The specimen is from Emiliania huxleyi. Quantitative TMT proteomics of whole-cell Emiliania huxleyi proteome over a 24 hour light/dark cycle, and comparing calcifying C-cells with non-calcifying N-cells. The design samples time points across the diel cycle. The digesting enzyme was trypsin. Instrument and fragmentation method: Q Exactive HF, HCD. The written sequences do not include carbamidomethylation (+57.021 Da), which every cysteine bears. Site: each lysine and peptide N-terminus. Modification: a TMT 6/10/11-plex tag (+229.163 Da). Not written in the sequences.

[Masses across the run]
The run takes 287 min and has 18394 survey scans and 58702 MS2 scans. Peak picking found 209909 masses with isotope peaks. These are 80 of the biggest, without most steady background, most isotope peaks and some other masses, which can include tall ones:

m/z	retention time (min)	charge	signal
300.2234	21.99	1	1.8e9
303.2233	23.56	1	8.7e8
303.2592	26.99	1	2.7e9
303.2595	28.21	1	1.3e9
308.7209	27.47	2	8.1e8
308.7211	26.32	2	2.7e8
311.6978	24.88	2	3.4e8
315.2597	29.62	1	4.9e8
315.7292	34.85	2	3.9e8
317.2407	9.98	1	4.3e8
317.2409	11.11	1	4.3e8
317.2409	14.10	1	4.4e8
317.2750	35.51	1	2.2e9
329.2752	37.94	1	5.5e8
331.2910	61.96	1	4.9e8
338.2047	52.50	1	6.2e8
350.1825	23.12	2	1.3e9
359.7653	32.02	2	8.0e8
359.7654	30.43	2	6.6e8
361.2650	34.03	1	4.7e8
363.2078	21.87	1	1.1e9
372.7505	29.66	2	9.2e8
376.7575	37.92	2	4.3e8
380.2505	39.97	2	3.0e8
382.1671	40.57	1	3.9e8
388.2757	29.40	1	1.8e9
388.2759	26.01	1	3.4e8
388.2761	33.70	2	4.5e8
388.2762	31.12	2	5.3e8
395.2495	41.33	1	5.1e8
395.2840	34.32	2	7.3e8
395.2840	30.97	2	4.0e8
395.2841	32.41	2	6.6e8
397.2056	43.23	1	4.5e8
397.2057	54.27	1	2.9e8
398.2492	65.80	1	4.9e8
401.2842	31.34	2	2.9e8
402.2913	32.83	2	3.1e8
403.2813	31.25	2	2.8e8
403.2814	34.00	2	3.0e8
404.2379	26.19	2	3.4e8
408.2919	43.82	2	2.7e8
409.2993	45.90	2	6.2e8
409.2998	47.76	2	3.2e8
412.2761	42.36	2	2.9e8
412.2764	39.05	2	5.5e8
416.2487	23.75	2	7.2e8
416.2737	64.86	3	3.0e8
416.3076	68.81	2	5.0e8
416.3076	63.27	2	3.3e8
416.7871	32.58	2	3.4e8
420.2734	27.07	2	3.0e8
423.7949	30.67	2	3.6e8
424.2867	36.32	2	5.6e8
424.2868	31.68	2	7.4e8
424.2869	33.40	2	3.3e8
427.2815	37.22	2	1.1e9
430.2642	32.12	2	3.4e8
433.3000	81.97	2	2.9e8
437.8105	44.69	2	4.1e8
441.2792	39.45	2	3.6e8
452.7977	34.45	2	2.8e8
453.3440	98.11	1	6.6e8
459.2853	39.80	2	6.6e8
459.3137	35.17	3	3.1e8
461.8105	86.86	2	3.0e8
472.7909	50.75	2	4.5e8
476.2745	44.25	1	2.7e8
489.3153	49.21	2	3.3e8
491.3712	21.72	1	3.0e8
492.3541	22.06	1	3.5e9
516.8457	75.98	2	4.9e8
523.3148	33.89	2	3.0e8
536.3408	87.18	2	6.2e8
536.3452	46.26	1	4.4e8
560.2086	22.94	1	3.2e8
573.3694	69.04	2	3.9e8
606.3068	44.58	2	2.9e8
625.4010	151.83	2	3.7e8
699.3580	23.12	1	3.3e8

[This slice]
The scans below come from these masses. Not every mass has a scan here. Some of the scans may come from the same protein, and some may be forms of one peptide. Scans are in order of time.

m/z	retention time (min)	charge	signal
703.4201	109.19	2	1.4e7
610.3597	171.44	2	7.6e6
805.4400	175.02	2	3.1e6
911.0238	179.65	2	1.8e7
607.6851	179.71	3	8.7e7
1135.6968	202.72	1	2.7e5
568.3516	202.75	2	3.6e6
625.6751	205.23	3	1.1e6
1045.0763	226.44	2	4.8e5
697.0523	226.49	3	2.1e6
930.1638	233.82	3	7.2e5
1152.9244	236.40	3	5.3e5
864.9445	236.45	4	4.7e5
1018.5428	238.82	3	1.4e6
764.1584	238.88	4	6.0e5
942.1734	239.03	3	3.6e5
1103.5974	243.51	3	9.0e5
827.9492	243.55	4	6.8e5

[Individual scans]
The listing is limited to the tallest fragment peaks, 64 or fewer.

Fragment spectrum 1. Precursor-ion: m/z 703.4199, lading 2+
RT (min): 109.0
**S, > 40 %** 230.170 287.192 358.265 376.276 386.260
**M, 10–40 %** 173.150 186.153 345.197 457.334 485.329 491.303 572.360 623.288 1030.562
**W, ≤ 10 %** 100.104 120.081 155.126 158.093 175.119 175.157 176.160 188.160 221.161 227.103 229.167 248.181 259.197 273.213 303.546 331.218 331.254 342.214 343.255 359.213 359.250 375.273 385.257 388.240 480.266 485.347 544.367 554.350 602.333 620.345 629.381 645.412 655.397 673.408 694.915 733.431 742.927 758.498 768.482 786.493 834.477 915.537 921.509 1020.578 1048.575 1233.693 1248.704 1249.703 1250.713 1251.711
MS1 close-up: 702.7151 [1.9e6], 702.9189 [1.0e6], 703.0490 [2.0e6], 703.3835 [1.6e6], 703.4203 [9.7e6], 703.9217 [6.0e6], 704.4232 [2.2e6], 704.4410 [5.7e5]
Explained peaks:
230.17,whole tag
259.20,a1
287.19,b1
358.27,a2
359.25,y1-NH3
376.28,y1
386.26,b2
457.33,a3
485.33,b3
491.30,y2
544.37,a4
554.35,b4-H2O
572.36,b4
602.33,y3-H2O
620.35,y3
645.41,a5
655.40,b5-H2O
673.41,b5
733.43,y4
758.50,a6
768.48,b6-H2O
786.49,b6
834.48,y5
915.54,b7
921.51,y6
1020.58,y7
1030.56,b8
Candidate: GVVSTLEDK
Est. probability: 99%
Source protein: ATP synthase subunit alpha, chloroplastic (atpA, Q4G397)

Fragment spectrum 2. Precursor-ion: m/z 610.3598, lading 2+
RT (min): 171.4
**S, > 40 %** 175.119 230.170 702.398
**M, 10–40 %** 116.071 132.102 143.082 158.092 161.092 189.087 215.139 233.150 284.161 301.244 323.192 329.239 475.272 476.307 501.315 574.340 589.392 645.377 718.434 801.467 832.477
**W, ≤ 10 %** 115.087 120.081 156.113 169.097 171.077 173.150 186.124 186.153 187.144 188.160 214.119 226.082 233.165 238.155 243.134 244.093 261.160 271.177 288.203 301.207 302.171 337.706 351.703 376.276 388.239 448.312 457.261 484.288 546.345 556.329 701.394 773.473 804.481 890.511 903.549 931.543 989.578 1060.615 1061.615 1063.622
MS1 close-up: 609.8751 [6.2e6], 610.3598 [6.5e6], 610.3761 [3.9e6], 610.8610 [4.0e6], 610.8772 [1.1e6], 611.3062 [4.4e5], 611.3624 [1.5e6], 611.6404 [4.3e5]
Explained peaks:
132.10,y1
215.14,y2-H2O
230.17,whole tag
233.15,y2
301.21,b1
302.17,y3-H2O
388.24,b2
457.26,b3-H2O
475.27,b3
546.35,a4
556.33,b4-H2O
574.34,b4
645.38,b5
702.40,b6
773.47,a7
801.47,b7
832.48,y9
Candidate: ASSVAGVVSTL
Est. probability: 99%
Source protein: ATP synthase subunit alpha, chloroplastic (atpA, Q4G397)

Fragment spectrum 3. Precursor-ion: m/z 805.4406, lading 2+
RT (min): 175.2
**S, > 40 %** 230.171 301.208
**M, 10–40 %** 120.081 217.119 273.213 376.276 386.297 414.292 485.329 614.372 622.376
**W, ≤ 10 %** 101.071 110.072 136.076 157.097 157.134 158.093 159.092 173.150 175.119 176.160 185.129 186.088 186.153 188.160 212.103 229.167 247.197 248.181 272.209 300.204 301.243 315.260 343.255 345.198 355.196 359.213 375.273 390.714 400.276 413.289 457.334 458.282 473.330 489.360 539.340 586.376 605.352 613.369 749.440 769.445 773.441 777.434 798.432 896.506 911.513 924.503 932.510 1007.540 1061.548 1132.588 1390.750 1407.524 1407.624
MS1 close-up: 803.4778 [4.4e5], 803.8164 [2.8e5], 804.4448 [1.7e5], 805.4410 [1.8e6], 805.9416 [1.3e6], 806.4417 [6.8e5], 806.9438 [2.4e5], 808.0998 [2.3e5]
Explained peaks:
120.08,F immonium
136.08,Y immonium
157.13,internal LA-CO
185.13,internal LA
230.17,whole tag
273.21,a1
301.21,b1
376.28,y1
386.30,a2
414.29,b2
457.33,a3
485.33,b3
539.34,y2
586.38,a4
614.37,b4
622.38,y3-CH4SO
749.44,a5
769.45,y4-CH4SO
773.44,parent-CH4SO²⁺
777.43,b5
896.51,a6
924.50,b6
932.51,y5-CH4SO
1007.54,b7-CH4SO
1061.55,y6-CH4SO
1132.59,y7-CH4SO
Candidate: ALAEYFM(ox)YK
Est. probability: 99%
Source protein: ATP synthase subunit alpha, chloroplastic (atpA, Q4G397)

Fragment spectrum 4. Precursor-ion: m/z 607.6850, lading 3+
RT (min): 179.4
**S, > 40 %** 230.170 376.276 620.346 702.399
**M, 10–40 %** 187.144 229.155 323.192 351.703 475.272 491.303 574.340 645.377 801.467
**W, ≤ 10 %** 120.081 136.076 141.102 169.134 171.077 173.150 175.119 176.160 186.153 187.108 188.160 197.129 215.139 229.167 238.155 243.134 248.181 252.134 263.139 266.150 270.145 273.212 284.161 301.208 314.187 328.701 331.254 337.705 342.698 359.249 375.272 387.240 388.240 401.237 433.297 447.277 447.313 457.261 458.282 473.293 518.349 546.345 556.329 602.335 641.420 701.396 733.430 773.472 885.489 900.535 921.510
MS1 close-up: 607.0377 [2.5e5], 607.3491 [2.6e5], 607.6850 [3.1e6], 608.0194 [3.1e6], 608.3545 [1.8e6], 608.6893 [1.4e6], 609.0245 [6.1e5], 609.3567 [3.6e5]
Relative to scan 1, this peptide measures about 415.21 Da heavier. Recurring here: that scan's y1, y2, y3, y4 and y6. Shifted by that mass: scan 1's b1 to 702.40 (b6 here), b2 to 801.47 (b7 here), b3 to 900.54 (b8 here).
Explained peaks:
187.11,internal SV
187.14,internal TL-CO
197.13,internal TL-H2O
215.14,internal TL
230.17,whole tag
243.13,internal LE
273.21,a1
301.21,b1
359.25,y1-NH3
376.28,y1
388.24,b2
401.24,internal VSTL
447.28,a3
457.26,b3-H2O
473.29,y2-H2O
475.27,b3
491.30,y2
546.35,a4
556.33,b4-H2O
574.34,b4
602.34,y3-H2O
620.35,y3
645.38,b5
702.40,b6
733.43,y4
773.47,a7
801.47,b7
900.54,b8
921.51,y6
Candidate: ASSVAGVVSTLEDK
Est. probability: 99%
Source protein: ATP synthase subunit alpha, chloroplastic (atpA, Q4G397)

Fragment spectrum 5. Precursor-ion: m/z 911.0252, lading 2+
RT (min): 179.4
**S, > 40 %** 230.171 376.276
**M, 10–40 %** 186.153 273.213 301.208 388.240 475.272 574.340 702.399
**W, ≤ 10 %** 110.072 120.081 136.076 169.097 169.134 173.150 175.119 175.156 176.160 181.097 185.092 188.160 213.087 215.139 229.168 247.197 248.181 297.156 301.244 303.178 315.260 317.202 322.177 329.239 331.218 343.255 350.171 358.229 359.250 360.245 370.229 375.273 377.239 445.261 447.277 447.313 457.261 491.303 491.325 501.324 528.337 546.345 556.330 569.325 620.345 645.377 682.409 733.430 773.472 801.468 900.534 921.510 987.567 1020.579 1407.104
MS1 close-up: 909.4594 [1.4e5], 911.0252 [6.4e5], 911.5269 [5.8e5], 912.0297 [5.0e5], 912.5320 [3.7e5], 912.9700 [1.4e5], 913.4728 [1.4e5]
The same neutral mass as scan 4, at another charge and at about the same time. Recurring here: that scan's b6, b7, b8, y1, y2, y3, y4 and y6.
Explained peaks:
215.14,internal TL
230.17,whole tag
273.21,a1
301.21,b1
359.25,y1-NH3
360.25,a2
370.23,b2-H2O
376.28,y1
388.24,b2
447.28,a3
457.26,b3-H2O
475.27,b3
491.30,y2
546.35,a4
556.33,b4-H2O
574.34,b4
620.35,y3
645.38,b5
702.40,b6
733.43,y4
773.47,a7
801.47,b7
900.53,b8
921.51,y6
987.57,b9
1020.58,y7
Candidate: ASSVAGVVSTLEDK
Est. probability: 99%
Source protein: ATP synthase subunit alpha, chloroplastic (atpA, Q4G397)

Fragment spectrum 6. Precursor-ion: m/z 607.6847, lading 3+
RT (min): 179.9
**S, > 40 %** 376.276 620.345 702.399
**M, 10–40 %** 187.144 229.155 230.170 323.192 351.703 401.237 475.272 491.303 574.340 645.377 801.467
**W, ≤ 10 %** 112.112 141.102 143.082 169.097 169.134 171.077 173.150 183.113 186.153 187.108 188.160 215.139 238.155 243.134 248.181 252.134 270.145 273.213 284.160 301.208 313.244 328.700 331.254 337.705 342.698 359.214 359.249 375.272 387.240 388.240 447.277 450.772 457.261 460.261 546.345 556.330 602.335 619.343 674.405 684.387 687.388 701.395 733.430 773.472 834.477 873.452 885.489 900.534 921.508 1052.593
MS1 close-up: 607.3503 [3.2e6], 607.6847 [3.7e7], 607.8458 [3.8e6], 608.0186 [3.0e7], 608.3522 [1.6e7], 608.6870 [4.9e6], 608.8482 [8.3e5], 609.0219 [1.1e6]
The same precursor as scan 4. The peaks in common include scan 4's b6, b7, b8, y1, y2, y3, y4 and y6.
Explained peaks:
169.10,internal SV-H2O
187.11,internal SV
187.14,internal TL-CO
215.14,internal TL
230.17,whole tag
243.13,internal LE
273.21,a1
301.21,b1
359.25,y1-NH3
376.28,y1
388.24,b2
401.24,internal VSTL
447.28,a3
457.26,b3-H2O
475.27,b3
491.30,y2
546.35,a4
556.33,b4-H2O
574.34,b4
602.34,y3-H2O
620.35,y3
645.38,b5
674.41,a6
684.39,b6-H2O
702.40,b6
733.43,y4
773.47,a7
801.47,b7
834.48,y5
900.53,b8
921.51,y6
Candidate: ASSVAGVVSTLEDK
Est. probability: 99%
Source protein: ATP synthase subunit alpha, chloroplastic (atpA, Q4G397)

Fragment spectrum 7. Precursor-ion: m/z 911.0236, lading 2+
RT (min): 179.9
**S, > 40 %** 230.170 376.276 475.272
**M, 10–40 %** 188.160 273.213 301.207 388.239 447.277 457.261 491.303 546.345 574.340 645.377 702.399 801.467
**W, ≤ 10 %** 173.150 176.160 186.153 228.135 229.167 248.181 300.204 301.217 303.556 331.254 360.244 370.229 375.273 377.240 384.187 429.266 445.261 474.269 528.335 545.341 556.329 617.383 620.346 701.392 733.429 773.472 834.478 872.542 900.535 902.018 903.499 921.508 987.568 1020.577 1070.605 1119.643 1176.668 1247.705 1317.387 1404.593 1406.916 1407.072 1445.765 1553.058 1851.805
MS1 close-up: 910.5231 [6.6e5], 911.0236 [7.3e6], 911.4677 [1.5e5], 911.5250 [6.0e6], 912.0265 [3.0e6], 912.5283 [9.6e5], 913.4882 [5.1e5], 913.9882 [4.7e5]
The same neutral mass as scan 6, at another charge and at about the same time. Shared peaks include scan 6's b7, b8, y1, y2, y3, y4, y5 and y6.
Explained peaks:
228.14,internal VAG
230.17,whole tag
273.21,a1
301.21,b1
360.24,a2
370.23,b2-H2O
376.28,y1
388.24,b2
447.28,a3
457.26,b3-H2O
475.27,b3
491.30,y2
546.35,a4
556.33,b4-H2O
574.34,b4
617.38,a5
620.35,y3
645.38,b5
702.40,b6
733.43,y4
773.47,a7
801.47,b7
834.48,y5
872.54,a8
900.54,b8
902.02,parent-H2O²⁺
903.50,y6-H2O
921.51,y6
987.57,b9
1020.58,y7
1070.61,b10-H2O
1119.64,y8
1176.67,y9
1247.71,y10
1445.77,b13
Candidate: ASSVAGVVSTLEDK
Est. probability: 99%
Source protein: ATP synthase subunit alpha, chloroplastic (atpA, Q4G397)

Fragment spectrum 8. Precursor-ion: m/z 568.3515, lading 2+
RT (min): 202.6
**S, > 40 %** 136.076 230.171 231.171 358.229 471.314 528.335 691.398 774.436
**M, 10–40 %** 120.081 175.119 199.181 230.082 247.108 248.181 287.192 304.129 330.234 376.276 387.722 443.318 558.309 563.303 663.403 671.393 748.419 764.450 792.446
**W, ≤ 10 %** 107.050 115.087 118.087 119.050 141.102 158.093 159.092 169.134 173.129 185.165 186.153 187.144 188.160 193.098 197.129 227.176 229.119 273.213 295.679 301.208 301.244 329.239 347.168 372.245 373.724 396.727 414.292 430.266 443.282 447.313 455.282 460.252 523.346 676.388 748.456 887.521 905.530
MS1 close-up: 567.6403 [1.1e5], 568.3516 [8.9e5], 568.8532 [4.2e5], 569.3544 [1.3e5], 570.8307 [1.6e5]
Explained peaks:
118.09,y1
136.08,Y immonium
199.18,internal II-CO
227.18,internal II
230.17,whole tag
231.17,y2
287.19,b1
330.23,a2
358.23,b2
443.32,a3
471.31,b3
528.34,b4
663.40,a5
691.40,b5
764.45,a6
774.44,b6-H2O
792.45,b6
887.52,b7-H2O
905.53,b7
Candidate: GALGYTIIV
Est. probability: 99%
Source protein: ATP synthase subunit alpha, chloroplastic (atpA, Q4G397)

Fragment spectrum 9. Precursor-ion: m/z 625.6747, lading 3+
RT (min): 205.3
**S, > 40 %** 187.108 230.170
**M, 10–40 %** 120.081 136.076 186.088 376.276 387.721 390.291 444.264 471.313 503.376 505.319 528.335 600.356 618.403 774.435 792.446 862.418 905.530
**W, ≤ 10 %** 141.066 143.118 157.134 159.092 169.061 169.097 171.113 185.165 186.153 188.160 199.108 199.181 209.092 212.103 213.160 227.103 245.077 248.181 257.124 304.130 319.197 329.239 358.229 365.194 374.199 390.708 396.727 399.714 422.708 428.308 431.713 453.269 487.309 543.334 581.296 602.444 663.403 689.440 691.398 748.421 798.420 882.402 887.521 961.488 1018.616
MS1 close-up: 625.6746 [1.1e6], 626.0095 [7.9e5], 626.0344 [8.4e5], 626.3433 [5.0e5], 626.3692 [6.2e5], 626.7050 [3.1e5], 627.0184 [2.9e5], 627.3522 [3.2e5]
Against scan 8, the neutral mass is about 739.31 Da heavier. Shared peaks include that scan's b2, b3, b4, b5, b6 and b7.
Explained peaks:
136.08,Y immonium
169.10,y2-H2O
187.11,y2
230.17,whole tag
257.12,internal AAN
358.23,b2
471.31,b3
528.34,b4
663.40,a5
691.40,b5
774.44,b6-H2O
792.45,b6
887.52,b7-H2O
905.53,b7
1018.62,b8
Candidate: GALGYTIIVAANADEPA
Est. probability: 99%
Source protein: ATP synthase subunit alpha, chloroplastic (atpA, Q4G397)

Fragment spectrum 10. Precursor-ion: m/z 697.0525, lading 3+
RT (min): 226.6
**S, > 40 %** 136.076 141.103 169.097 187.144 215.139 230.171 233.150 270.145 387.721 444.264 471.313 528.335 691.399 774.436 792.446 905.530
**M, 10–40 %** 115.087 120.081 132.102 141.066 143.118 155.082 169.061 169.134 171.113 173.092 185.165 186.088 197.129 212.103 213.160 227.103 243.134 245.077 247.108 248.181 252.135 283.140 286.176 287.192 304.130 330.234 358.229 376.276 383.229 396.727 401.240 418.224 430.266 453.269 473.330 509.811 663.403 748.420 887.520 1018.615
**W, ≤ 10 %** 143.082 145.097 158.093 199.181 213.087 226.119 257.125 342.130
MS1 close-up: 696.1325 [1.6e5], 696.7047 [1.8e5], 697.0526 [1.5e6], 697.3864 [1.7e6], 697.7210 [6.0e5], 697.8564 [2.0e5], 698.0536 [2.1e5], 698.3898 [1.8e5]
Against scan 9, the neutral mass is about 214.13 Da heavier. Recurring here: that scan's b2, b3, b4, b5, b6, b7 and b8. Shifted by that mass: scan 9's y2 to 401.24 (y4 here).
Explained peaks:
115.09,internal AA-CO
132.10,y1
136.08,Y immonium
141.10,internal PA-CO
143.08,internal AA
143.12,internal LG-CO
145.10,internal AT-CO
155.08,internal AT-H2O
158.09,internal AN-CO
169.10,internal PA
171.11,internal LG
173.09,internal AT
185.17,internal IV-CO
186.09,internal AN
213.16,internal IV
215.14,y2-H2O
227.10,internal EP
230.17,whole tag
233.15,y2
245.08,internal DE
252.14,internal PAT-H2O
257.13,internal AAN
270.15,internal PAT
286.18,y3-H2O
287.19,b1
330.23,a2
342.13,internal DEP
358.23,b2
383.23,y4-H2O
401.24,y4
471.31,b3
528.34,b4
663.40,a5
691.40,b5
774.44,b6-H2O
792.45,b6
887.52,b7-H2O
905.53,b7
1018.62,b8
Candidate: GALGYTIIVAANADEPATL
Est. probability: 99%
Source protein: ATP synthase subunit alpha, chloroplastic (atpA, Q4G397)

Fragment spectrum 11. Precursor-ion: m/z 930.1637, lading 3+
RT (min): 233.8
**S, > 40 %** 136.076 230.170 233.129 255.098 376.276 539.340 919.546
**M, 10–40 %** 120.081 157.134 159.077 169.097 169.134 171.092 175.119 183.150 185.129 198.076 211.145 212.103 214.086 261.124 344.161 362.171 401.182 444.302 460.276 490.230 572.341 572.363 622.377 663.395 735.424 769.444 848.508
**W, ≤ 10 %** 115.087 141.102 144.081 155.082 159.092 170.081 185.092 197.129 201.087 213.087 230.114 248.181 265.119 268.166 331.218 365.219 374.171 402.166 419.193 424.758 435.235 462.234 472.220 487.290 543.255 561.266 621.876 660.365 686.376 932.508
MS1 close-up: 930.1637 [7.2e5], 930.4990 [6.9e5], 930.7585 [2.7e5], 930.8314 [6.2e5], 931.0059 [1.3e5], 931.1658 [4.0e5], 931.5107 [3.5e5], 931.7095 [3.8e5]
Explained peaks:
120.08,F immonium
136.08,Y immonium
212.10,internal TGA-H2O
230.11,internal TGA
230.17,whole tag
331.22,b1
344.16,internal PYT-H2O
362.17,internal PYT
376.28,y1
419.19,internal PYTG
444.30,b2
490.23,internal PYTGA
539.34,y2
561.27,internal PYTGAA
572.36,b3
622.38,y3-CH4SO
686.38,y3
735.42,b4
769.44,y4-CH4SO
848.51,b5
919.55,b6
932.51,y5-CH4SO
Candidate: TLQYIAPYTGAALAEYFM(ox)YK
Est. probability: 90%
Source protein: ATP synthase subunit alpha, chloroplastic (atpA, Q4G397)

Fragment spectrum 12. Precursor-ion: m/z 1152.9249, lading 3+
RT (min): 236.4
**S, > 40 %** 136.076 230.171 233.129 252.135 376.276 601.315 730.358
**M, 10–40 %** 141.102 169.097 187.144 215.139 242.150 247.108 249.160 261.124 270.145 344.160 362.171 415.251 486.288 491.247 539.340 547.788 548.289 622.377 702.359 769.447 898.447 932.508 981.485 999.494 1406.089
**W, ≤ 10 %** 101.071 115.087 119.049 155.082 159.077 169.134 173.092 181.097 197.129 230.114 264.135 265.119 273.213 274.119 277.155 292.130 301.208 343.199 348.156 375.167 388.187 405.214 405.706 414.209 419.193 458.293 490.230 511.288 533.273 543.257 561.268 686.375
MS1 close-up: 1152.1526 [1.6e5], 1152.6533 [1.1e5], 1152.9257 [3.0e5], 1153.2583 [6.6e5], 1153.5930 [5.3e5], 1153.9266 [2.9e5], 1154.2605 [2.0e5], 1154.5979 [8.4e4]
Compared with scan 11, this peptide measures about 668.28 Da heavier. Shared peaks include that scan's y1, y2 and y3. Shifted by that mass: that scan's b1 to 999.49 (b8 here).
Explained peaks:
101.07,Q immonium
136.08,Y immonium
141.10,internal PA-CO
155.08,internal AT-H2O
159.08,internal TG
169.10,internal PA
173.09,internal AT
187.14,internal TL-CO
197.13,internal TL-H2O
215.14,internal TL
230.11,internal TGA
230.17,whole tag
233.13,internal PY-CO
242.15,internal LQ
247.11,internal YT-H2O
249.16,internal YI-CO
252.14,internal PAT-H2O
261.12,internal PY
264.14,internal QY-CO
265.12,internal YT
270.15,internal PAT
273.21,a1
277.16,internal YI
292.13,internal QY
301.21,b1
343.20,internal TLQ
344.16,internal PYT-H2O
362.17,internal PYT
376.28,y1
405.21,internal LQY
415.25,b2
419.19,internal PYTG
458.29,a3
486.29,b3
490.23,internal PYTGA
511.29,internal PATLQ
539.34,y2
561.27,internal PYTGAA
601.32,b4
622.38,y3-CH4SO
686.38,y3
702.36,a5
730.36,b5
769.45,y4-CH4SO
898.45,b7
932.51,y5-CH4SO
981.49,b8-H2O
999.49,b8
Candidate: ANADEPATLQYIAPYTGAALAEYFM(ox)YK
Est. probability: 90%
Source protein: ATP synthase subunit alpha, chloroplastic (atpA, Q4G397)

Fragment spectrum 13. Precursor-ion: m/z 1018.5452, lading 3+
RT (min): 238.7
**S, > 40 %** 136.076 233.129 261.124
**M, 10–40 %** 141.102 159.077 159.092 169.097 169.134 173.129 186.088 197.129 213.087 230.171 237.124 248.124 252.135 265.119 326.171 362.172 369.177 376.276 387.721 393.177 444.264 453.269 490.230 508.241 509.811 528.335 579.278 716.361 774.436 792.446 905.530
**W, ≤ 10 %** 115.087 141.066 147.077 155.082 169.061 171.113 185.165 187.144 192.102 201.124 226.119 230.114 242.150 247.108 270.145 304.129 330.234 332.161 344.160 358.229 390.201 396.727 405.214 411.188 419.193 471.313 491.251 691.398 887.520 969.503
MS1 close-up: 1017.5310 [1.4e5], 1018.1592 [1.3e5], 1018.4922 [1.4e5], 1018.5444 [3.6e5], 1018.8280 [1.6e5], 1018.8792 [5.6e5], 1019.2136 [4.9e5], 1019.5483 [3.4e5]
Against scan 10, this peptide measures about 964.48 Da heavier. Shared peaks include scan 10's b2, b3, b4, b5, b6 and b7.
Explained peaks:
136.08,Y immonium
147.08,y2
230.11,y3-H2O
230.17,whole tag
242.15,internal ALG
248.12,y3
252.14,internal PAT-H2O
270.15,internal PAT
330.23,a2
332.16,internal APY
344.16,internal PYT-H2O
358.23,b2
362.17,internal PYT
393.18,y4-H2O
405.21,internal LQY
411.19,y4
419.19,internal PYTG
471.31,b3
490.23,y5-H2O
508.24,y5
528.34,b4
579.28,y6
691.40,b5
774.44,b6-H2O
792.45,b6
887.52,b7-H2O
905.53,b7
Candidate: GALGYTIIVAANADEPATLQYIAPYTGA
Est. probability: 90%
Source protein: ATP synthase subunit alpha, chloroplastic (atpA, Q4G397)

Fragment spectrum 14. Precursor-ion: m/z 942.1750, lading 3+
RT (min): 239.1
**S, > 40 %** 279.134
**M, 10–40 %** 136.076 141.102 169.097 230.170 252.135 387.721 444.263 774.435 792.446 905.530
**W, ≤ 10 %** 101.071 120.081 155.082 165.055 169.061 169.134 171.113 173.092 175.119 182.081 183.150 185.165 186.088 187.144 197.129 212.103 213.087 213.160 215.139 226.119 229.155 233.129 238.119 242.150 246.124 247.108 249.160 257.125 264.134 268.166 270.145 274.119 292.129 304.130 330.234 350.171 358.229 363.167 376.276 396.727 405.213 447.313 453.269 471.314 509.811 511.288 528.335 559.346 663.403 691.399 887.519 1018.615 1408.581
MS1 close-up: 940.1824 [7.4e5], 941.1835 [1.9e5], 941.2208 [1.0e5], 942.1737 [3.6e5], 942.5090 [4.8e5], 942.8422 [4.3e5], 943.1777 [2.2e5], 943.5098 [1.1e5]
Against scan 13, this peptide measures about 229.11 Da lighter. Recurring here: that scan's b2, b3, b4, b5, b6 and b7. Moved by the same mass: scan 13's y4 to 182.08 (y1 here), y5 to 279.13 (y2 here), y6 to 350.17 (y3 here).
Explained peaks:
101.07,Q immonium
136.08,Y immonium
141.10,internal PA-CO
155.08,internal AT-H2O
169.10,internal PA
171.11,internal LG
173.09,internal AT
182.08,y1
185.17,internal IV-CO
186.09,internal AN
187.14,internal TI-CO
197.13,internal TI-H2O
213.16,internal IV
215.14,internal TI
230.17,whole tag
242.15,internal LQ
252.14,internal PAT-H2O
257.13,internal AAN
264.13,internal QY-CO
270.15,internal PAT
279.13,y2
292.13,internal QY
330.23,a2
350.17,y3
358.23,b2
405.21,internal LQY
471.31,b3
511.29,internal PATLQ
528.34,b4
663.40,a5
691.40,b5
774.44,b6-H2O
792.45,b6
887.52,b7-H2O
905.53,b7
1018.62,b8
Candidate: GALGYTIIVAANADEPATLQYIAPY
Est. probability: 90%
Source protein: ATP synthase subunit alpha, chloroplastic (atpA, Q4G397)

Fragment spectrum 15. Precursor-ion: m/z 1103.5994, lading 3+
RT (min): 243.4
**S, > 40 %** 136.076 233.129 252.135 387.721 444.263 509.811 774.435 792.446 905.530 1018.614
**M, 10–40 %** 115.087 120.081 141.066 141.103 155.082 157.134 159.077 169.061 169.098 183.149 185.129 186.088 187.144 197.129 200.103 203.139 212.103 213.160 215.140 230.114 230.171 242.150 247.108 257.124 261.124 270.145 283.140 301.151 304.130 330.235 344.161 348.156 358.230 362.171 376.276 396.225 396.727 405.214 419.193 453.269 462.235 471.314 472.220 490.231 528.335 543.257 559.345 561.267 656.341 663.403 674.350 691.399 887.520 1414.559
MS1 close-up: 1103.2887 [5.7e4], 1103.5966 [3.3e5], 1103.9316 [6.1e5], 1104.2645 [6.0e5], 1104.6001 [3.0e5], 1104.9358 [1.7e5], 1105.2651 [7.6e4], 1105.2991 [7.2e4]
Against scan 13, the neutral mass is about 255.16 Da heavier. Recurring here: that scan's b2, b3, b4, b5, b6 and b7.
Explained peaks:
136.08,Y immonium
185.13,y2-H2O
200.10,internal GAA
203.14,y2
212.10,internal TGA-H2O
230.11,internal TGA
230.17,whole tag
242.15,internal ALG
252.14,internal PAT-H2O
257.12,internal AAN
270.15,internal PAT
301.15,internal TGAA
330.24,a2
344.16,internal PYT-H2O
358.23,b2
362.17,internal PYT
405.21,internal LQY
419.19,internal PYTG
471.31,b3
490.23,internal PYTGA
528.34,b4
561.27,internal PYTGAA
663.40,a5
674.35,internal PATLQY
691.40,b5
774.44,b6-H2O
792.45,b6
887.52,b7-H2O
905.53,b7
1018.61,b8
Candidate: GALGYTIIVAANADEPATLQYIAPYTGAALA
Est. probability: 90%
Source protein: ATP synthase subunit alpha, chloroplastic (atpA, Q4G397)

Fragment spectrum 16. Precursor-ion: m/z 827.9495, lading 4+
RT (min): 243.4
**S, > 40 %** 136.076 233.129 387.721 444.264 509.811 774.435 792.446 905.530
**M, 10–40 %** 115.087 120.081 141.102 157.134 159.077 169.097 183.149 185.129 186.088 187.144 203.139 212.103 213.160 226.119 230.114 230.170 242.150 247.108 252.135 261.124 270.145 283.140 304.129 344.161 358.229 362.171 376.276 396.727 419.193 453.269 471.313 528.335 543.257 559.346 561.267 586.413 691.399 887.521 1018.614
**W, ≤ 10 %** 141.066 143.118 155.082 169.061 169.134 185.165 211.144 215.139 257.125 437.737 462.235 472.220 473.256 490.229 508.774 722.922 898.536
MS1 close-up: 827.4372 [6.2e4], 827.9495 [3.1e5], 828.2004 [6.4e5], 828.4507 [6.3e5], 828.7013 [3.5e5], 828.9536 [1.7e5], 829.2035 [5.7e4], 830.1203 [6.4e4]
Same neutral mass as scan 15, at another charge and at about the same time. Recurring here: scan 15's b2, b3, b4, b5, b6, b7, b8 and y2.
Explained peaks:
136.08,Y immonium
185.13,y2-H2O
203.14,y2
212.10,internal TGA-H2O
230.11,internal TGA
230.17,whole tag
242.15,internal ALG
252.14,internal PAT-H2O
257.13,internal AAN
270.15,internal PAT
344.16,internal PYT-H2O
358.23,b2
362.17,internal PYT
419.19,internal PYTG
471.31,b3
490.23,internal PYTGA
528.34,b4
561.27,internal PYTGAA
691.40,b5
774.44,b6-H2O
792.45,b6
887.52,b7-H2O
905.53,b7
1018.61,b8
Candidate: GALGYTIIVAANADEPATLQYIAPYTGAALA
Est. probability: 90%
Source protein: ATP synthase subunit alpha, chloroplastic (atpA, Q4G397)

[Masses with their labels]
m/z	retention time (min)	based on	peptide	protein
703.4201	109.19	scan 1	GVVSTLEDK	atpA
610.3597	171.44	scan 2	ASSVAGVVSTL	atpA
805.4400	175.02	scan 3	ALAEYFM(ox)YK	atpA
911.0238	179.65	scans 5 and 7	ASSVAGVVSTLEDK	atpA
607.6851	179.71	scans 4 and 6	ASSVAGVVSTLEDK	atpA
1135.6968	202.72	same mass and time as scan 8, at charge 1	GALGYTIIV	atpA
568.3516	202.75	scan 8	GALGYTIIV	atpA
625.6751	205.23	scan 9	GALGYTIIVAANADEPA	atpA
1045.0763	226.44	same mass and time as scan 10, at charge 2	GALGYTIIVAANADEPATL	atpA
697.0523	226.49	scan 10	GALGYTIIVAANADEPATL	atpA
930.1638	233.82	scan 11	TLQYIAPYTGAALAEYFM(ox)YK	atpA
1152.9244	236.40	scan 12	ANADEPATLQYIAPYTGAALAEYFM(ox)YK	atpA
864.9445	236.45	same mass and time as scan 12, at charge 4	ANADEPATLQYIAPYTGAALAEYFM(ox)YK	atpA
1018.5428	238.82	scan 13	GALGYTIIVAANADEPATLQYIAPYTGA	atpA
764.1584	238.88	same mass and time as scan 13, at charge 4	GALGYTIIVAANADEPATLQYIAPYTGA	atpA
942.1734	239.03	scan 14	GALGYTIIVAANADEPATLQYIAPY	atpA
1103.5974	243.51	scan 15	GALGYTIIVAANADEPATLQYIAPYTGAALA	atpA
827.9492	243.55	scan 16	GALGYTIIVAANADEPATLQYIAPYTGAALA	atpA

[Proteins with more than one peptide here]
- Scans 1, 2, 3, 4, 5, 6, 7, 8, 9, 10, 11, 12, 13, 14, 15 and 16: 12 peptides of ATP synthase subunit alpha, chloroplastic (atpA, Q4G397). These scans cover residues 203-253 of its 499 residues.